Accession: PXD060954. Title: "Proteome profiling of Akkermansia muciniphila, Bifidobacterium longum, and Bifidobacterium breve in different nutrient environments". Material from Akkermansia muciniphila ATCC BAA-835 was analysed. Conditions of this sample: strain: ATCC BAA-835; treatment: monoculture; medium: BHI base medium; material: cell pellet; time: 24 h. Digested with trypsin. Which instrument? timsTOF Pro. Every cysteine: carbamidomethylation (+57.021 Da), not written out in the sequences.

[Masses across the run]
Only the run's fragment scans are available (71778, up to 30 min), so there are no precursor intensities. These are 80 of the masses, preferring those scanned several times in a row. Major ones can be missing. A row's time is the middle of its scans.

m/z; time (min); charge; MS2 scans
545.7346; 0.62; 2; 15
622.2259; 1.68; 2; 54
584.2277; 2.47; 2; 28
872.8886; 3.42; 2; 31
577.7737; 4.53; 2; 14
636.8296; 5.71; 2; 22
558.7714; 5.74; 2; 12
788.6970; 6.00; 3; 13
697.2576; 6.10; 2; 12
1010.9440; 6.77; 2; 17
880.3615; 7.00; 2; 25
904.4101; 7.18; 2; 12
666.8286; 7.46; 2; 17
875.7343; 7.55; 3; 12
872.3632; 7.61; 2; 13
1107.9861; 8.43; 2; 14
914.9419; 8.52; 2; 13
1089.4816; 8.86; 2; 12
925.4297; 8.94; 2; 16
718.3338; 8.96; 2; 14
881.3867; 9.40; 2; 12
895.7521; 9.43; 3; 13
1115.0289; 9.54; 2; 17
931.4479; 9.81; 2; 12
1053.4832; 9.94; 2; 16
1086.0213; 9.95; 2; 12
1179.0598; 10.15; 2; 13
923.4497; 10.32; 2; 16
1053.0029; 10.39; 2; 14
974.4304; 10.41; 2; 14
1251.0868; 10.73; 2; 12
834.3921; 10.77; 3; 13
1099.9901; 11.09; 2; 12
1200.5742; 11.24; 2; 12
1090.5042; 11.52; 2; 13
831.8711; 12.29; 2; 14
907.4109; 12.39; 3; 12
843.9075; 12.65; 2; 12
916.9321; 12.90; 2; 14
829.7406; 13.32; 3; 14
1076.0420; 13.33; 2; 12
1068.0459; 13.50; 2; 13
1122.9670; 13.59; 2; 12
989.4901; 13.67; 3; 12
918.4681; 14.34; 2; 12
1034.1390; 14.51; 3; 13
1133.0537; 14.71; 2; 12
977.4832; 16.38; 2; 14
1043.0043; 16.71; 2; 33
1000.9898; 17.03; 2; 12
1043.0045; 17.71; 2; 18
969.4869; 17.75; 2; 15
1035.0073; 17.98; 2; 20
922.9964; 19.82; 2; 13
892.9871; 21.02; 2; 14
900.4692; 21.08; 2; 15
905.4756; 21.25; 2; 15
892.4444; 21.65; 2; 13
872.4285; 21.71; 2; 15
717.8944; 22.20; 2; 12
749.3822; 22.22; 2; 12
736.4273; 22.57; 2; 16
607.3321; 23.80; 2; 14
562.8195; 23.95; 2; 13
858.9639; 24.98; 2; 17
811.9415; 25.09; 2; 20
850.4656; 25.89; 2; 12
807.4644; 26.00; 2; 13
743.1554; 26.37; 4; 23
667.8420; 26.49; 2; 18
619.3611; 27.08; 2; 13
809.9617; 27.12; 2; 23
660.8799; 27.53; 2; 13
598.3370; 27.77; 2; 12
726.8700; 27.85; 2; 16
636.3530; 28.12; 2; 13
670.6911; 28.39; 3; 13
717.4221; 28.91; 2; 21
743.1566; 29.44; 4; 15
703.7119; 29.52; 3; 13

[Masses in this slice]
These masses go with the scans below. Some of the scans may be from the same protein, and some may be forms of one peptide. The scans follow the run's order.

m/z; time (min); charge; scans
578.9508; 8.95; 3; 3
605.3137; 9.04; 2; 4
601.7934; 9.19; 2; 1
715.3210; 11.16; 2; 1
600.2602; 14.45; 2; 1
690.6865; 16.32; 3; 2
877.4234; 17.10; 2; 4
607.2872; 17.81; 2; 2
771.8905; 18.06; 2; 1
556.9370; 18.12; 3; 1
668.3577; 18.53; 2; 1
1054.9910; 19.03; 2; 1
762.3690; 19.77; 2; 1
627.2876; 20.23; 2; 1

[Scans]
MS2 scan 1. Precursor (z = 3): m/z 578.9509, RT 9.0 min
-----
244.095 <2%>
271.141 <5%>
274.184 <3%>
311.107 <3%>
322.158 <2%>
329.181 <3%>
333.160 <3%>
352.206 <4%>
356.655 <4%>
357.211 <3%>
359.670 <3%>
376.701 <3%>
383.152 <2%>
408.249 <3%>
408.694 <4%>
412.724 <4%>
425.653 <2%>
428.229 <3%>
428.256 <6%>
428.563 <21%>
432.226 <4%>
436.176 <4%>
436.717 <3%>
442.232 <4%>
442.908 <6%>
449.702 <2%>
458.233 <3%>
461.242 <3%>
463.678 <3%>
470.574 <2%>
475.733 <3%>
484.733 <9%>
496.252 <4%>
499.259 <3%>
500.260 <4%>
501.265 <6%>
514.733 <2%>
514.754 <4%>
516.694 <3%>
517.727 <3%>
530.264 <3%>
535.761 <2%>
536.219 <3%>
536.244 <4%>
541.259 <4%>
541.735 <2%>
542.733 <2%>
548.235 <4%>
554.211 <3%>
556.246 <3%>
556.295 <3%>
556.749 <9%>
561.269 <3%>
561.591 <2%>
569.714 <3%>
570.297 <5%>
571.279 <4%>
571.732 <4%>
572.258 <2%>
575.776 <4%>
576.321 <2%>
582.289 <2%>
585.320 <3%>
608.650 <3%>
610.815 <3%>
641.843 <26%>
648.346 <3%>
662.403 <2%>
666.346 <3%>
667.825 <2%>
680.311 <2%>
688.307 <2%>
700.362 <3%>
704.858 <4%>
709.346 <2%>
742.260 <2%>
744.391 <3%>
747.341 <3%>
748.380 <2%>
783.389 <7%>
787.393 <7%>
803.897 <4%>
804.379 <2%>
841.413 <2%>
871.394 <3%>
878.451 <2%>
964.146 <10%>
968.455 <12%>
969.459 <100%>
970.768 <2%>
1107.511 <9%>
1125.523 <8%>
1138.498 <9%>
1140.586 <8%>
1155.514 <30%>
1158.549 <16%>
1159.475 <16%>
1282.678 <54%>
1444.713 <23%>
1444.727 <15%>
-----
Matches: unidentified

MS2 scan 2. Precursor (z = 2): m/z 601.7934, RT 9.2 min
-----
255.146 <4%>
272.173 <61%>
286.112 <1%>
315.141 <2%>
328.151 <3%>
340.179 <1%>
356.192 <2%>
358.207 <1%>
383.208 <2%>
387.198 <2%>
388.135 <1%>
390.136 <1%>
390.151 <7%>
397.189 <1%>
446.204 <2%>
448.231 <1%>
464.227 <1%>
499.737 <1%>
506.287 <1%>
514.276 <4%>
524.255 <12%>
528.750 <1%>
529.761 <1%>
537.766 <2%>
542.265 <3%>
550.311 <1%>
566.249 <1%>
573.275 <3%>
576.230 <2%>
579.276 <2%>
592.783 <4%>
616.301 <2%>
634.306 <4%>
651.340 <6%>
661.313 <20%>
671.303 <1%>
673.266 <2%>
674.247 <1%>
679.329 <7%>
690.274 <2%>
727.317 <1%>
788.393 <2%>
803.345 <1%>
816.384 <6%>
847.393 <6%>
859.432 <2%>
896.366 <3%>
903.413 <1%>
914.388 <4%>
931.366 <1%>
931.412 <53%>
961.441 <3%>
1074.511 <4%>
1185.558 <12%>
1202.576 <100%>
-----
Matches:
#1 GALNWHHDPR (confidence 0.99)
Marked peaks: precursor = 1202.576; y2 = 272.173; b8 = 931.412; y5 = 661.313; y4 = 524.255; internal HHD = 390.151; b6 = 679.329; b7 = 816.384; y6 = 847.393; a5 = 514.276; y2-NH3 = 255.146; precursor-H2O++ = 592.783; y8 = 1074.511; b8-NH3 = 914.388; b5 = 542.265; y9++ = 573.275; y7 = 961.441; a7 = 788.393; internal WHHD = 576.230; y8++ = 537.766; y3 = 387.198; b4 = 356.192; y8-H2O++ = 528.750; a8 = 903.413

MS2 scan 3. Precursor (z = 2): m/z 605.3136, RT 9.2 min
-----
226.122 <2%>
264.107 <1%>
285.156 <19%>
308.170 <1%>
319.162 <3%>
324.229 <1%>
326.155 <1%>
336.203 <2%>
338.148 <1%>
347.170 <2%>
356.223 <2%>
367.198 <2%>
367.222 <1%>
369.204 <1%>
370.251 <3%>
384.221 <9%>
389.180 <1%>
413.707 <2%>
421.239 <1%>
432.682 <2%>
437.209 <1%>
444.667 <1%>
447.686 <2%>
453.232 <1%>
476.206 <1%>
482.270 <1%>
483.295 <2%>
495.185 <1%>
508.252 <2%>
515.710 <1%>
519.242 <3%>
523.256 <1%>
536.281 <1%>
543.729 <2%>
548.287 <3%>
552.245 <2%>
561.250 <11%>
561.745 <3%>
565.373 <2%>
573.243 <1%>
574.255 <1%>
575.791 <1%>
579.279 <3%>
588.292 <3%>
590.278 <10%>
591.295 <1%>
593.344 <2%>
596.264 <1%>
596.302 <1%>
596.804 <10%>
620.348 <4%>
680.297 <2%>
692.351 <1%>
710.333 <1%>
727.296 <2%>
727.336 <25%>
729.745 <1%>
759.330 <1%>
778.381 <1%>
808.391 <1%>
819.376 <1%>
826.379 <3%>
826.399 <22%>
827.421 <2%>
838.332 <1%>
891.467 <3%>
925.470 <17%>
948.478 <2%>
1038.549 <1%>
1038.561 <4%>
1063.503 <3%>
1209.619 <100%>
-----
Matches:
#1 NGLVVHAEAGDK (confidence 0.99)
Marked peaks: precursor = 1209.619; y7 = 727.336; y8 = 826.399; b3 = 285.156; y9 = 925.470; y6 = 590.278; precursor-NH3++ = 596.804; b4 = 384.221; y10 = 1038.561; b6 = 620.348; y5 = 519.242; b11 = 1063.503; y11++ = 548.287; y3 = 319.162; b9 = 891.467; y8++ = 413.707; b5 = 483.295; b4-NH3 = 367.198; internal VVH = 336.203; b10 = 948.478; precursor-H2O++ = 596.302; internal VHA = 308.170; y6-NH3 = 573.243; internal HAE = 338.148; y8-H2O = 808.391; b11-H2O++ = 523.256

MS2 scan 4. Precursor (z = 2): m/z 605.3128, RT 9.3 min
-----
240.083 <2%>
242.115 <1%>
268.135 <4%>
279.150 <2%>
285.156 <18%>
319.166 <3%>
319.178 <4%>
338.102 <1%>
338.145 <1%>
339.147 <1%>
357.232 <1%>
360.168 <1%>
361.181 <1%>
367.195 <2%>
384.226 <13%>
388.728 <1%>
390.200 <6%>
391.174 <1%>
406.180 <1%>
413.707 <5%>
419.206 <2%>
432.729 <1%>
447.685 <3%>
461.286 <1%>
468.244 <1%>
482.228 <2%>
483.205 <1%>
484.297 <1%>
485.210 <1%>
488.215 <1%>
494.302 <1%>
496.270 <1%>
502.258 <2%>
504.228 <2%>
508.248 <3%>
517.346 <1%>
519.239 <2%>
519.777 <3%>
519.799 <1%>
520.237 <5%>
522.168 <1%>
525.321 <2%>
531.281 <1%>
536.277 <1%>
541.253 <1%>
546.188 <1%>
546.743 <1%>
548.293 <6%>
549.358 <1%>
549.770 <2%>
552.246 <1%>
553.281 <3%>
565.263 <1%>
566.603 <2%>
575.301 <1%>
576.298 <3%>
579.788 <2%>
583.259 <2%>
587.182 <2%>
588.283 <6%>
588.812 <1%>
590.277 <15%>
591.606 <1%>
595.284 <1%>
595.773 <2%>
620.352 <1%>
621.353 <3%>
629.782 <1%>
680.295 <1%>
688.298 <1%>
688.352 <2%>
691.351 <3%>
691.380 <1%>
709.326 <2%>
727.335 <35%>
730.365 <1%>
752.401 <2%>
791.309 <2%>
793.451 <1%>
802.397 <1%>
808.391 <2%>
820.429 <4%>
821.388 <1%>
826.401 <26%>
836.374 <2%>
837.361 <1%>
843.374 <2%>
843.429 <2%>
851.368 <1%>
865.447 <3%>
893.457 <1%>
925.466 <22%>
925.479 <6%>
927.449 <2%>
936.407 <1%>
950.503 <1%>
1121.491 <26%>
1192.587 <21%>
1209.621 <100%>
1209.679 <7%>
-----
The same precursor as scan 3 and at about the same time. The peaks in common include scan 3's y3, y5, y6, y7, y8, y8++, y9 and y11++.
Matches:
#1 NGLVVHAEAGDK (confidence 0.99)
Marked peaks: precursor = 1209.621; y7 = 727.335; y8 = 826.401; b3 = 285.156; y6 = 590.277; b4 = 384.226; y9 = 925.479; y4 = 390.200; y11++ = 548.293; y8++ = 413.707; b8 = 820.429; y3 = 319.166; y10++ = 519.777; y5 = 519.239; b4-NH3 = 367.195; y7-H2O = 709.326; y8-H2O = 808.391; b7 = 691.380; b6 = 620.352; internal HAE = 338.145

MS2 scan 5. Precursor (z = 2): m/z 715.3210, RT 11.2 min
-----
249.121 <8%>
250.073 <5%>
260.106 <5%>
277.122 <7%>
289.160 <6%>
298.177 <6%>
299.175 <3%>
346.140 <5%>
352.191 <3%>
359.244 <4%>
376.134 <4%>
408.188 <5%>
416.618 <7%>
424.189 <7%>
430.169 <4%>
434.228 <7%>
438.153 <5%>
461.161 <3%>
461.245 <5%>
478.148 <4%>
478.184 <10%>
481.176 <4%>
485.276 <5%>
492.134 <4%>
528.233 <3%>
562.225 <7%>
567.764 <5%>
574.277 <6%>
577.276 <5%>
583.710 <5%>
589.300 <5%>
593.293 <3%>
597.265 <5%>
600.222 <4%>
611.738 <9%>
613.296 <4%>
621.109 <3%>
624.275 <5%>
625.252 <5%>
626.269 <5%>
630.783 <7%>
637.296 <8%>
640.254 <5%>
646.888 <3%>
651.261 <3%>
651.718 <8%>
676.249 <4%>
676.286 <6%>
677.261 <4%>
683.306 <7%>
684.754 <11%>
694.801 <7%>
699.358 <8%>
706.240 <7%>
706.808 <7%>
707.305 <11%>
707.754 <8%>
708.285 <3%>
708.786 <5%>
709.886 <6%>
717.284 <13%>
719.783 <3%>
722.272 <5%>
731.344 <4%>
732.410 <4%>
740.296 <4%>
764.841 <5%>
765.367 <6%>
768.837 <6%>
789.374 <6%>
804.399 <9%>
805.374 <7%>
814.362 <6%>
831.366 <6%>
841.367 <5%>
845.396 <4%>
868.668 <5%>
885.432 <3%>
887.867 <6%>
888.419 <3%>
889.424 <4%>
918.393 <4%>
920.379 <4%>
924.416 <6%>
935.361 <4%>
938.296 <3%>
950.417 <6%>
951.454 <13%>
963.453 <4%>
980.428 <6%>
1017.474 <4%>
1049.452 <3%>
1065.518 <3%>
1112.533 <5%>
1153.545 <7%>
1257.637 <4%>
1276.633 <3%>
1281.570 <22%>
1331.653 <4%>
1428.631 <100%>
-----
Matches: unknown

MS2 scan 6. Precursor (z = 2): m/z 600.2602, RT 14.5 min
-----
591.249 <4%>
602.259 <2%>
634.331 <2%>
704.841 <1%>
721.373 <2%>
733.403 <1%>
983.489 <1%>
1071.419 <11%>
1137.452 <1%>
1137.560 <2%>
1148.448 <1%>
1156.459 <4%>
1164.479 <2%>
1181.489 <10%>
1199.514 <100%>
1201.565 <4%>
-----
Matches: unassigned

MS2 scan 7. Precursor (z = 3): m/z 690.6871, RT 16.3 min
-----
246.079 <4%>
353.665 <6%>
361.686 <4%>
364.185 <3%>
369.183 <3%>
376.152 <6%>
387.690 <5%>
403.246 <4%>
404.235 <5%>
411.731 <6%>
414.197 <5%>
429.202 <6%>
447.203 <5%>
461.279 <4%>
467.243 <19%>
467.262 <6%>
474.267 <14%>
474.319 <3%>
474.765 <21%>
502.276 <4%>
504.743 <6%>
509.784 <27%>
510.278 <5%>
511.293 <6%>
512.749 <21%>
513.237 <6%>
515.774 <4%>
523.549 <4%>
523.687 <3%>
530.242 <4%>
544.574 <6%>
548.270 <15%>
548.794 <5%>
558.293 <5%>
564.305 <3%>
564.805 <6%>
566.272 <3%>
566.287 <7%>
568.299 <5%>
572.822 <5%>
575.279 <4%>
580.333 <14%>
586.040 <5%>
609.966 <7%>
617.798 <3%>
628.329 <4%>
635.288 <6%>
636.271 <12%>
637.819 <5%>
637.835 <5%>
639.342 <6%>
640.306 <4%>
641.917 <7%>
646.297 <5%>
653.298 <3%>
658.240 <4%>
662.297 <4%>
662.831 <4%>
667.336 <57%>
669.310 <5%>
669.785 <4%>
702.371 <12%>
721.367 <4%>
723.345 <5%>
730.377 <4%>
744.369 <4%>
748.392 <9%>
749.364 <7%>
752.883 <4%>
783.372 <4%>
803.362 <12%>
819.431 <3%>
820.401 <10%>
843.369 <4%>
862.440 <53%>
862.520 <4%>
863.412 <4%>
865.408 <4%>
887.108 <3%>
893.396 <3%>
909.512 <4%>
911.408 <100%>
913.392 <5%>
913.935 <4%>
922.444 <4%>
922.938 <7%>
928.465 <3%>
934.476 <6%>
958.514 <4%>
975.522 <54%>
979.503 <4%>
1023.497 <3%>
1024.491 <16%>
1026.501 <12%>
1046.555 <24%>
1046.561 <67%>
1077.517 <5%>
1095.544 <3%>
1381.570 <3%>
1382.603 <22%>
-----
Matches: no reliable match

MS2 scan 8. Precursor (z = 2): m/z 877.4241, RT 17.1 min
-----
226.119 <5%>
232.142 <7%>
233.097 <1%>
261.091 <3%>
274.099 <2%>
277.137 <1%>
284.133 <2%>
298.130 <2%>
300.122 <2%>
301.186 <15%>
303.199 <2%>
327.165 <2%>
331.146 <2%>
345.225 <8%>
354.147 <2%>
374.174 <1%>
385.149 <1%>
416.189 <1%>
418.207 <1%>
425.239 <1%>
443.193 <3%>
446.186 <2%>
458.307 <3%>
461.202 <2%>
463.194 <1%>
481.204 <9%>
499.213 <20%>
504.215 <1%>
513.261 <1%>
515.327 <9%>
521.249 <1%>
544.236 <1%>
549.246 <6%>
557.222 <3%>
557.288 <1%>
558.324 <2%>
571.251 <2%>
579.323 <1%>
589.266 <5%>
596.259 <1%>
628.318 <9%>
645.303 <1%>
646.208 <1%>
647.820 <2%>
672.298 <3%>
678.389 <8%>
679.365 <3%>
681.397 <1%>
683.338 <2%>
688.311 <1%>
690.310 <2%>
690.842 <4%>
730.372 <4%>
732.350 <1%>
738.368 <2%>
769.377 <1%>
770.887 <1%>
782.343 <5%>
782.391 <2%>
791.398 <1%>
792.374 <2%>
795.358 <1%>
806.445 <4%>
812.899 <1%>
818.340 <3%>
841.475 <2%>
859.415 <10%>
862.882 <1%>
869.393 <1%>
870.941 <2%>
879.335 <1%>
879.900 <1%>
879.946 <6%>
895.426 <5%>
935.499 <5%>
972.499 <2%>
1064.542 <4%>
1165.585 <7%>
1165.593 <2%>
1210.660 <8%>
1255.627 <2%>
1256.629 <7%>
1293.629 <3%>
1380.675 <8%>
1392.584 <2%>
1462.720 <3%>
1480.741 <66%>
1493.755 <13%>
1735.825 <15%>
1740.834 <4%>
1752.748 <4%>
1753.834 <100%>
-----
Matches:
#1 EMLSGATEEQYGIIGR (confidence 0.99)
Marked peaks: precursor = 1753.834; y14 = 1493.755; y5 = 515.327; y6 = 678.389; y3 = 345.225; y13 = 1380.675; y10 = 1165.585; y2 = 232.142; y8 = 935.499; b6 = 589.266; y7 = 806.445; y9 = 1064.542; y13++ = 690.842; y4 = 458.307; b4-H2O = 443.193; b7-H2O = 672.298; b2 = 261.091; y12 = 1293.629; b7 = 690.310; y14-H2O++ = 738.368; b4 = 461.202; b6-H2O = 571.251; b13-NH3 = 1392.584; b3 = 374.174; y15++ = 812.899; a2 = 233.097
Apparently also in the isolation window: DGTPQPWLEDGGSIPGK, charge 2, m/z 877.43; its peaks: y3 = 301.186; b5 = 499.213; y6 = 558.324; y8 = 730.372; b7 = 782.343; y9 = 859.415; b8 = 895.426; y10 = 972.499; y12 = 1255.627; y14 = 1480.741

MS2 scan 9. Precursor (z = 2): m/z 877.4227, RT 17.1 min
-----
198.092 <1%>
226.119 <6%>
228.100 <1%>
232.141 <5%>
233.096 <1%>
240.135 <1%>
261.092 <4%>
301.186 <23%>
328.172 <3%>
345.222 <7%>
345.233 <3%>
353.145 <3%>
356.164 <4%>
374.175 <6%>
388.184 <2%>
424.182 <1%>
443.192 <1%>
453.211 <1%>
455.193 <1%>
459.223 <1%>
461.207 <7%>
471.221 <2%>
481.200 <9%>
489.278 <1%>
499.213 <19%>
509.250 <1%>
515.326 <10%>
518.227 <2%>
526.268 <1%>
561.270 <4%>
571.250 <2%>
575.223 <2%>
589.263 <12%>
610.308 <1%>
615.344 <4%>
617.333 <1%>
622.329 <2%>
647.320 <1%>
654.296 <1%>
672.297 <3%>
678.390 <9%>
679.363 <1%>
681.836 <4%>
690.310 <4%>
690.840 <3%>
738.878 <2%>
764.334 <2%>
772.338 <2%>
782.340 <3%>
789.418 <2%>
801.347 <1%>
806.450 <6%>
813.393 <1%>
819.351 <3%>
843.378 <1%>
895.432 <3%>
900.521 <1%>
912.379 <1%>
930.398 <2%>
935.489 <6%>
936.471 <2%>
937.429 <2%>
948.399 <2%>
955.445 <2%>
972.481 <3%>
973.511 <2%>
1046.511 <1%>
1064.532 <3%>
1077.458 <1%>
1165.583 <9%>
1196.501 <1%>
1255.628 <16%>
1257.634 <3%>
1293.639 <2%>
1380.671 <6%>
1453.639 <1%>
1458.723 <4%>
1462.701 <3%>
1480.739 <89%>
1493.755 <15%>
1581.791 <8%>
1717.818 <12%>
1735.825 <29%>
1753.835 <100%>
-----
Same precursor as scan 8 and at about the same time. The peaks in common include scan 8's y7, y8, y9, y10, y12, y13, y13++ and y14.
Matches:
#1 EMLSGATEEQYGIIGR (confidence 0.99)
Marked peaks: precursor = 1753.835; y14 = 1493.755; b6 = 589.263; y5 = 515.326; y10 = 1165.583; y6 = 678.390; b4 = 461.207; y3 = 345.222; y7 = 806.450; y8 = 935.489; b3 = 374.175; y13 = 1380.671; y2 = 232.141; b2 = 261.092; b7 = 690.310; b3-H2O = 356.164; a6 = 561.270; y13-H2O++ = 681.836; y9 = 1064.532; y13++ = 690.840; b8 = 819.351; b7-H2O = 672.297; b6-H2O = 571.250; b5 = 518.227; y12 = 1293.639; b9 = 948.399; y14-NH3++ = 738.878; y7-NH3 = 789.418; y9-H2O = 1046.511; b8-H2O = 801.347; y11-NH3++ = 610.308; y12++ = 647.320; a2 = 233.096; b4-H2O = 443.192
Apparently also in the isolation window: DGTPQPWLEDGGSIPGK, charge 2, m/z 877.43; its peaks: y3 = 301.186; b5 = 499.213; y7 = 615.344; b7 = 782.340; b8 = 895.432; y12 = 1255.628; y14 = 1480.739; y15 = 1581.791

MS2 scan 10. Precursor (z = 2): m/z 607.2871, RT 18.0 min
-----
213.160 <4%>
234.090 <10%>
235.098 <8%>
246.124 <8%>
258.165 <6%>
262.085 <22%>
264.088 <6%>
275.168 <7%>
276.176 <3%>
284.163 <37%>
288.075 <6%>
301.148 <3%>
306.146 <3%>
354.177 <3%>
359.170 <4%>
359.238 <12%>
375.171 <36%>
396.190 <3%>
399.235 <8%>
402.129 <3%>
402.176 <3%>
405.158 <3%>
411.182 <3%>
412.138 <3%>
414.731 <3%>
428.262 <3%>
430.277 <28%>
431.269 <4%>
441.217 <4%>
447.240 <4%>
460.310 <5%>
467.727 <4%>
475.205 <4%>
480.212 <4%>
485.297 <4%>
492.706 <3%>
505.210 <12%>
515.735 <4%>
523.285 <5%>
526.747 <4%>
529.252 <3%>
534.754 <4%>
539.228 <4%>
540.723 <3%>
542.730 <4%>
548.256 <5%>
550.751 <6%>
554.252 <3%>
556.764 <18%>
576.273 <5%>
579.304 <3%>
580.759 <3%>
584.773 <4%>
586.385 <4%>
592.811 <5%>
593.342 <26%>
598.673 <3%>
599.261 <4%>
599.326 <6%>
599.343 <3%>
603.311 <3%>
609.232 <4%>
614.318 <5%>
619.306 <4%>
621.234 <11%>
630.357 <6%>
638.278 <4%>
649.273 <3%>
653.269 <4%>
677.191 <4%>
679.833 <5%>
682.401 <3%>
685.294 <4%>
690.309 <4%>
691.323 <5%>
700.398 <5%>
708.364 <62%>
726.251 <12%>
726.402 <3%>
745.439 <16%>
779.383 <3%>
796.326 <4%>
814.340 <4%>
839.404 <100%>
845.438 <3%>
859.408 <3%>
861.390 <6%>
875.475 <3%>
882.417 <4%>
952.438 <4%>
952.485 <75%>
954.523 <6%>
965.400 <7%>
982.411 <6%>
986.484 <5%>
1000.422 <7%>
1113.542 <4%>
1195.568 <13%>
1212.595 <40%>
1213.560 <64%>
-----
Matches:
#1 TCLMDYAALR (confidence 0.99)
Marked peaks: y7 = 839.404; y8 = 952.485; precursor = 1213.560; y6 = 708.364; b3 = 375.171; y4 = 430.277; y5 = 593.342; b2 = 262.085; y9++ = 556.764; y3 = 359.238; b5 = 621.234; a2 = 234.090; y9-NH3++ = 548.256; internal YAA = 306.146

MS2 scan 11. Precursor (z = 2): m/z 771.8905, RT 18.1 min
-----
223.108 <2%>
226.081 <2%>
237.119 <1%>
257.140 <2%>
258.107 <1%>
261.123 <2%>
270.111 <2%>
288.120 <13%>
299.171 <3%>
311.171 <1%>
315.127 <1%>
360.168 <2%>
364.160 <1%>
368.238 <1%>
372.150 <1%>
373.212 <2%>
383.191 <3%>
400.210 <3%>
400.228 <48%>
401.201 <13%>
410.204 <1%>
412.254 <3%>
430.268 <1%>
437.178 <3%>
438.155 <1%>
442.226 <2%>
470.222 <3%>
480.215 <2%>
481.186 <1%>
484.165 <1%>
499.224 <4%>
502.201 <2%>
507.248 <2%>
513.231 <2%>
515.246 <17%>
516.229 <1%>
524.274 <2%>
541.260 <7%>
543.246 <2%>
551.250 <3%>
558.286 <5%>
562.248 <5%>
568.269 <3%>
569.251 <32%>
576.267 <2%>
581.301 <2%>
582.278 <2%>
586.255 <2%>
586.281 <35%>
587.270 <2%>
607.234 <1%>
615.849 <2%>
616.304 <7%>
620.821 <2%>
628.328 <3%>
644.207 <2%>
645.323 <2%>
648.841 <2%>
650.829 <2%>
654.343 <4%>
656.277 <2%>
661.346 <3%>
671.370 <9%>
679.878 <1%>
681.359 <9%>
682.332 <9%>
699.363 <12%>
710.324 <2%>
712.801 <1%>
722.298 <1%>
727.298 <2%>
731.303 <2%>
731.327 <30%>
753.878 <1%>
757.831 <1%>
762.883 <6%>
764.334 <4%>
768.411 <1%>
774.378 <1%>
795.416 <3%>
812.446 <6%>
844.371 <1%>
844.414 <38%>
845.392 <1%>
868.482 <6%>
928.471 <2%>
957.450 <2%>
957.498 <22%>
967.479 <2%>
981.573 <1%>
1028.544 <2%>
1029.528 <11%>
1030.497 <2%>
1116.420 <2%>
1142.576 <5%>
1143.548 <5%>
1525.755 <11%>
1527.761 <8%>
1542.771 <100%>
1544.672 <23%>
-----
Matches:
#1 TGELNAILDTDPGAR (confidence 0.99)
Marked peaks: precursor = 1542.771; y4 = 400.228; y8 = 844.414; b6 = 586.281; b6-NH3 = 569.251; y7 = 731.327; y9 = 957.498; b5 = 515.246; b4 = 401.201; b3 = 288.120; b7 = 699.363; a7 = 671.370; b7-NH3 = 682.332; b7-H2O = 681.359; y6 = 616.304; precursor-H2O++ = 762.883; b8 = 812.446; a6 = 558.286; y11 = 1142.576; b11 = 1143.548; b4-H2O = 383.191; b8-NH3 = 795.416; internal LNAI = 412.254; internal LNA = 299.171; b6-H2O = 568.269; y12++ = 628.328; b3-H2O = 270.111

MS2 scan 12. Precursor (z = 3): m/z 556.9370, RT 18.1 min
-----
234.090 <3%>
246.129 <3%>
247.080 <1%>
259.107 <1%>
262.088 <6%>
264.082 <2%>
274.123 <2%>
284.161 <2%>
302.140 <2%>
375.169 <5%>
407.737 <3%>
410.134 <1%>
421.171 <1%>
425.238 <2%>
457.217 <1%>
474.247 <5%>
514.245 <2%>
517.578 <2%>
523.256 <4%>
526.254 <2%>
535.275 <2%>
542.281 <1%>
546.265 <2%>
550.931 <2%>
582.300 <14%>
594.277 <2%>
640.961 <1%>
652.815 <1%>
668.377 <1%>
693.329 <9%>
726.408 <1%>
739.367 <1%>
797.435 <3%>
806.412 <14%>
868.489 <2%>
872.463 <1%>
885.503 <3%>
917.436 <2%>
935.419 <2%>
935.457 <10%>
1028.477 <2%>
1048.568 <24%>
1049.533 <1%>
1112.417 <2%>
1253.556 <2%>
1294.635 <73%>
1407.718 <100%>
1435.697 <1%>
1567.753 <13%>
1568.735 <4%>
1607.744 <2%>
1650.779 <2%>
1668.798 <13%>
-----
Against scan 10, the neutral mass is about 455.23 Da heavier. Shared peaks include scan 10's b2 and b3. Moved by the same mass: that scan's y4 to 885.503 (y8 here), y5 to 1048.568 (y9 here), y7 to 1294.635 (y11 here), y8 to 1407.718 (y12 here).
Matches:
#1 TCLMDYAALRPAMR (confidence 0.99)
Marked peaks: y12 = 1407.718; y11 = 1294.635; y9 = 1048.568; y10++ = 582.300; y13 = 1567.753; precursor = 1668.798; b2 = 262.088; b3 = 375.169; y4 = 474.247; y13+++ = 523.256; a2 = 234.090; y7-NH3 = 797.435; y8 = 885.503; y7++ = 407.737; internal CL = 274.123; precursor-H2O+++ = 550.931; internal DYAA = 421.171; y4-NH3 = 457.217; y6-NH3 = 726.408; internal MDY = 410.134

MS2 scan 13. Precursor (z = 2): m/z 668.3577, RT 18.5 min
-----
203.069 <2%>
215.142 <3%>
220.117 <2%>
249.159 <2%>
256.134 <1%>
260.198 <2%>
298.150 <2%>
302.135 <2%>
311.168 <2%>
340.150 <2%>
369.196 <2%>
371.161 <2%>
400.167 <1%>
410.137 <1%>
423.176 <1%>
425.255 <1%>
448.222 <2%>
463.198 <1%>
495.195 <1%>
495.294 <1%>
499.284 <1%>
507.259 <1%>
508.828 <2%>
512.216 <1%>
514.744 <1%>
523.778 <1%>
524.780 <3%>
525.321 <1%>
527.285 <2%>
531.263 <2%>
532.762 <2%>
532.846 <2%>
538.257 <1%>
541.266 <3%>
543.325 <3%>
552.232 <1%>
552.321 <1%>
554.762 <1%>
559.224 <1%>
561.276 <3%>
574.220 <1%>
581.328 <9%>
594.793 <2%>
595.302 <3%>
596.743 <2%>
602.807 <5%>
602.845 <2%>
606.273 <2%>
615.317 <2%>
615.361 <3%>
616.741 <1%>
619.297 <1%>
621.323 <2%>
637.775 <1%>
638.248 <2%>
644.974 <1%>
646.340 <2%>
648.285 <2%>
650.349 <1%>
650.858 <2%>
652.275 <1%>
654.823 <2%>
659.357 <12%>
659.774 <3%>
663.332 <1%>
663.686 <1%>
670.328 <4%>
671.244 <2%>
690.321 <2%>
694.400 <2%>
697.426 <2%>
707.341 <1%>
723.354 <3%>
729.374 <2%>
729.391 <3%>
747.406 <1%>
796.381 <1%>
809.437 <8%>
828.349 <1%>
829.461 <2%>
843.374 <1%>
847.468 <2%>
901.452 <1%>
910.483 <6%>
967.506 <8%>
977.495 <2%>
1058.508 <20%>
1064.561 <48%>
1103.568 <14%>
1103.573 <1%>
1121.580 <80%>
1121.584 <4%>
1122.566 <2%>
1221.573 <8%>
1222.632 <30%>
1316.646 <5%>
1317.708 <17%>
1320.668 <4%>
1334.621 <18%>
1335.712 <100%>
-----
Matches:
#1 ITGPGTDISFSIK (confidence 0.99)
Marked peaks: precursor = 1335.712; y10 = 1064.561; y12 = 1222.632; b11-H2O = 1058.508; precursor-H2O++ = 659.357; y5 = 581.328; y7 = 809.437; y9 = 967.506; y8 = 910.483; y12-H2O++ = 602.807; y11 = 1121.584; b2 = 215.142; y6 = 694.400; y2 = 260.198; b6 = 527.285; a6 = 499.284; y10-H2O++ = 523.778; y11-H2O = 1103.573

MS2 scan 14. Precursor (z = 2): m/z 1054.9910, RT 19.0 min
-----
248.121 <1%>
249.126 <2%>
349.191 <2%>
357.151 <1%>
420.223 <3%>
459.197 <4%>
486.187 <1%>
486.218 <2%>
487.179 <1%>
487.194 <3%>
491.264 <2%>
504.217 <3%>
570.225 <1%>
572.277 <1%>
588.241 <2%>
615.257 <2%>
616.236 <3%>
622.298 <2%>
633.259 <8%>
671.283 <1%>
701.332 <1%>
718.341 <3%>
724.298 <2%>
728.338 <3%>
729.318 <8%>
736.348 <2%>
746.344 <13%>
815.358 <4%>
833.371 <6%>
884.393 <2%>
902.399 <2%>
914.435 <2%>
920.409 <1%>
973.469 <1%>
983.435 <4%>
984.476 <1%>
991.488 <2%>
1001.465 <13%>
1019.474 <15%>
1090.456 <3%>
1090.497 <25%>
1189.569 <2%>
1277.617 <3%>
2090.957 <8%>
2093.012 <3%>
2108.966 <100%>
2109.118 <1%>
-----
Matches:
#1 GGGNAFELSSVPQENMAAAMK (confidence 0.99)
Marked peaks: precursor = 2108.966; y10 = 1090.497; b11 = 1019.474; b8 = 746.344; b11-H2O = 1001.465; b8-NH3 = 729.318; b7 = 633.259; b9 = 833.371; b9-H2O = 815.358; y4 = 420.223; b7-NH3 = 616.236; b8-H2O = 728.338; b6 = 504.217; b6-NH3 = 487.194; y7 = 736.348; y3 = 349.191; y5 = 491.264; b10-H2O = 902.399; y11 = 1189.569; y6 = 622.298; b7-H2O = 615.257; b5 = 357.151; b10 = 920.409; internal PQENMA = 671.283

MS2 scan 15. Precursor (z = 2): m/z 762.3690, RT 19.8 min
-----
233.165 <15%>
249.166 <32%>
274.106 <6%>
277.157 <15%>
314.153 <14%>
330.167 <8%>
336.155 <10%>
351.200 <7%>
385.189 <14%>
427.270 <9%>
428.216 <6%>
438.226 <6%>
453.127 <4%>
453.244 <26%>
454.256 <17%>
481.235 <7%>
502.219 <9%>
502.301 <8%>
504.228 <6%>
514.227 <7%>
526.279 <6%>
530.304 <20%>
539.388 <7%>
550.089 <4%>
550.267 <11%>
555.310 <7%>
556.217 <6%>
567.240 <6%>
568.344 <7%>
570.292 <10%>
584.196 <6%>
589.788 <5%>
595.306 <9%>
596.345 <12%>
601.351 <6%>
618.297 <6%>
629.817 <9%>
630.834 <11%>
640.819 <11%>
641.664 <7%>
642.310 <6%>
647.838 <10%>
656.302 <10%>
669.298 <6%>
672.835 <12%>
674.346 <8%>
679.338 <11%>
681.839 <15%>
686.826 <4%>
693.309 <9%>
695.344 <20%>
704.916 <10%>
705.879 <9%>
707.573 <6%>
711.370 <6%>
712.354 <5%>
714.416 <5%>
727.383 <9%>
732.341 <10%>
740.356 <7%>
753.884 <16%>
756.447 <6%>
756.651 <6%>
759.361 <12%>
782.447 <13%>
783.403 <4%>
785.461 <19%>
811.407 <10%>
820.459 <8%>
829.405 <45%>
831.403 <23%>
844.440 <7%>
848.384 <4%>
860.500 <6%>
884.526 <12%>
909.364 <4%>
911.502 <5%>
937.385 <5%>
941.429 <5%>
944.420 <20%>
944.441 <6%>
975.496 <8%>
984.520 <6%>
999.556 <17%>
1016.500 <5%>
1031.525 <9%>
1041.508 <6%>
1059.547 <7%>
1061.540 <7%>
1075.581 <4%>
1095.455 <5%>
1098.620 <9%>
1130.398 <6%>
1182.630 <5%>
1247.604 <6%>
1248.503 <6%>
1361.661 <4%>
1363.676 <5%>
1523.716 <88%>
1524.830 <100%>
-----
Matches:
#1 YIGFVDPDDVVER (confidence 0.90)
Marked peaks: y7 = 829.405; a2 = 249.166; b6 = 695.344; b2 = 277.157; y6 = 732.341; y7-H2O = 811.407; y4 = 502.301; b4 = 481.235; y8 = 944.441; y11 = 1247.604

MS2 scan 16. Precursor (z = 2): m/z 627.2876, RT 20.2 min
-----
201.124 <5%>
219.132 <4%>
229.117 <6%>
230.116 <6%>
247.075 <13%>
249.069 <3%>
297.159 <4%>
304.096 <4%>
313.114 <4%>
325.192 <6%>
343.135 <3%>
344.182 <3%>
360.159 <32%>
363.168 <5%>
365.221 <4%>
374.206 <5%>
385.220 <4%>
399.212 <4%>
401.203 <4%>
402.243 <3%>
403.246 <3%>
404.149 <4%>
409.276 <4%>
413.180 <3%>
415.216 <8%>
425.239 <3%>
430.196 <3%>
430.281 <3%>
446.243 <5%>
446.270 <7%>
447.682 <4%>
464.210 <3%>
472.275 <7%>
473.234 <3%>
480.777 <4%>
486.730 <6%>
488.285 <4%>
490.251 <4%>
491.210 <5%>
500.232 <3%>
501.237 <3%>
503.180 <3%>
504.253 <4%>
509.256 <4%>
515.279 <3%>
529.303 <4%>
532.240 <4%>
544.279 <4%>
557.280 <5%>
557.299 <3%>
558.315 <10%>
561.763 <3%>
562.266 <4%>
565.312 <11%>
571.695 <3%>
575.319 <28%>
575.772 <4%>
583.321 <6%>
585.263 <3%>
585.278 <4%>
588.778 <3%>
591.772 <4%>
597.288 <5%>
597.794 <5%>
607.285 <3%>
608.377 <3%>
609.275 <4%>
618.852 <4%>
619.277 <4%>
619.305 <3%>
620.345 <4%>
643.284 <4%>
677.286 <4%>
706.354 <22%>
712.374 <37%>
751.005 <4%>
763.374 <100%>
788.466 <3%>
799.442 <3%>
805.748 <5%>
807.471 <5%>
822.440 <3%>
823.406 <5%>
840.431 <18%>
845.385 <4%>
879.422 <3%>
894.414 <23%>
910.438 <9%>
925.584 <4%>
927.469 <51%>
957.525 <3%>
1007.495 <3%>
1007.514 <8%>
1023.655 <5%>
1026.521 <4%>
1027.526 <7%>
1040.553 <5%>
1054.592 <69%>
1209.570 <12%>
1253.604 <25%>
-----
Matches:
#1 MDLMGMESLAR (confidence 0.99)
Marked peaks: y7 = 763.374; b3 = 360.159; y5 = 575.319; y8 = 894.414; y6 = 706.354; b2 = 247.075; y4 = 446.270; internal ESLA = 401.203; y9++ = 504.253; y10++ iso1 = 562.266; y9 = 1007.495; y10++ = 561.763; y5-H2O = 557.299

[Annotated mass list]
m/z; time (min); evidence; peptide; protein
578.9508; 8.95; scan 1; unknown; -
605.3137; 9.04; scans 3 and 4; NGLVVHAEAGDK; Aminopeptidase (B2URM0)
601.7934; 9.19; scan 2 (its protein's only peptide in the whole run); GALNWHHDPR; nuoA (rests on one peptide)
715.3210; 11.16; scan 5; unknown; -
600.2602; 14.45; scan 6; unknown; -
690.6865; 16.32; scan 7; unknown; -
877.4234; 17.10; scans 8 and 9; EMLSGATEEQYGIIGR; Aminopeptidase (B2URM0)
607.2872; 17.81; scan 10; TCLMDYAALR; Aminopeptidase (B2URM0)
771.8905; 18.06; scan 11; TGELNAILDTDPGAR; Aminopeptidase (B2URM0)
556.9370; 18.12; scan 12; TCLMDYAALRPAMR; Aminopeptidase (B2URM0)
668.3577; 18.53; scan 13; ITGPGTDISFSIK; Aminopeptidase (B2URM0)
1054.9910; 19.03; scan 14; GGGNAFELSSVPQENMAAAMK; Aminopeptidase (B2URM0)
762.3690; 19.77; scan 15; YIGFVDPDDVVER; Glycosyl transferase family 2 (B2UQP2)
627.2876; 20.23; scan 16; MDLMGMESLAR; Glycosyl transferase family 2 (B2UQP2)

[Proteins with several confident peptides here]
- Scans 3, 4, 8, 9, 10, 11, 12, 13 and 14: 7 peptides of Aminopeptidase (Amuc_1280, B2URM0). These scans cover residues 64-79, 96-116, 159-172, 186-198 and 251-277 of its 369 residues.
- Scans 15 and 16: 2 peptides of Glycosyl transferase family 2 (Amuc_0945, B2UQP2). These scans cover residues 85-97 and 234-244 of its 358 residues.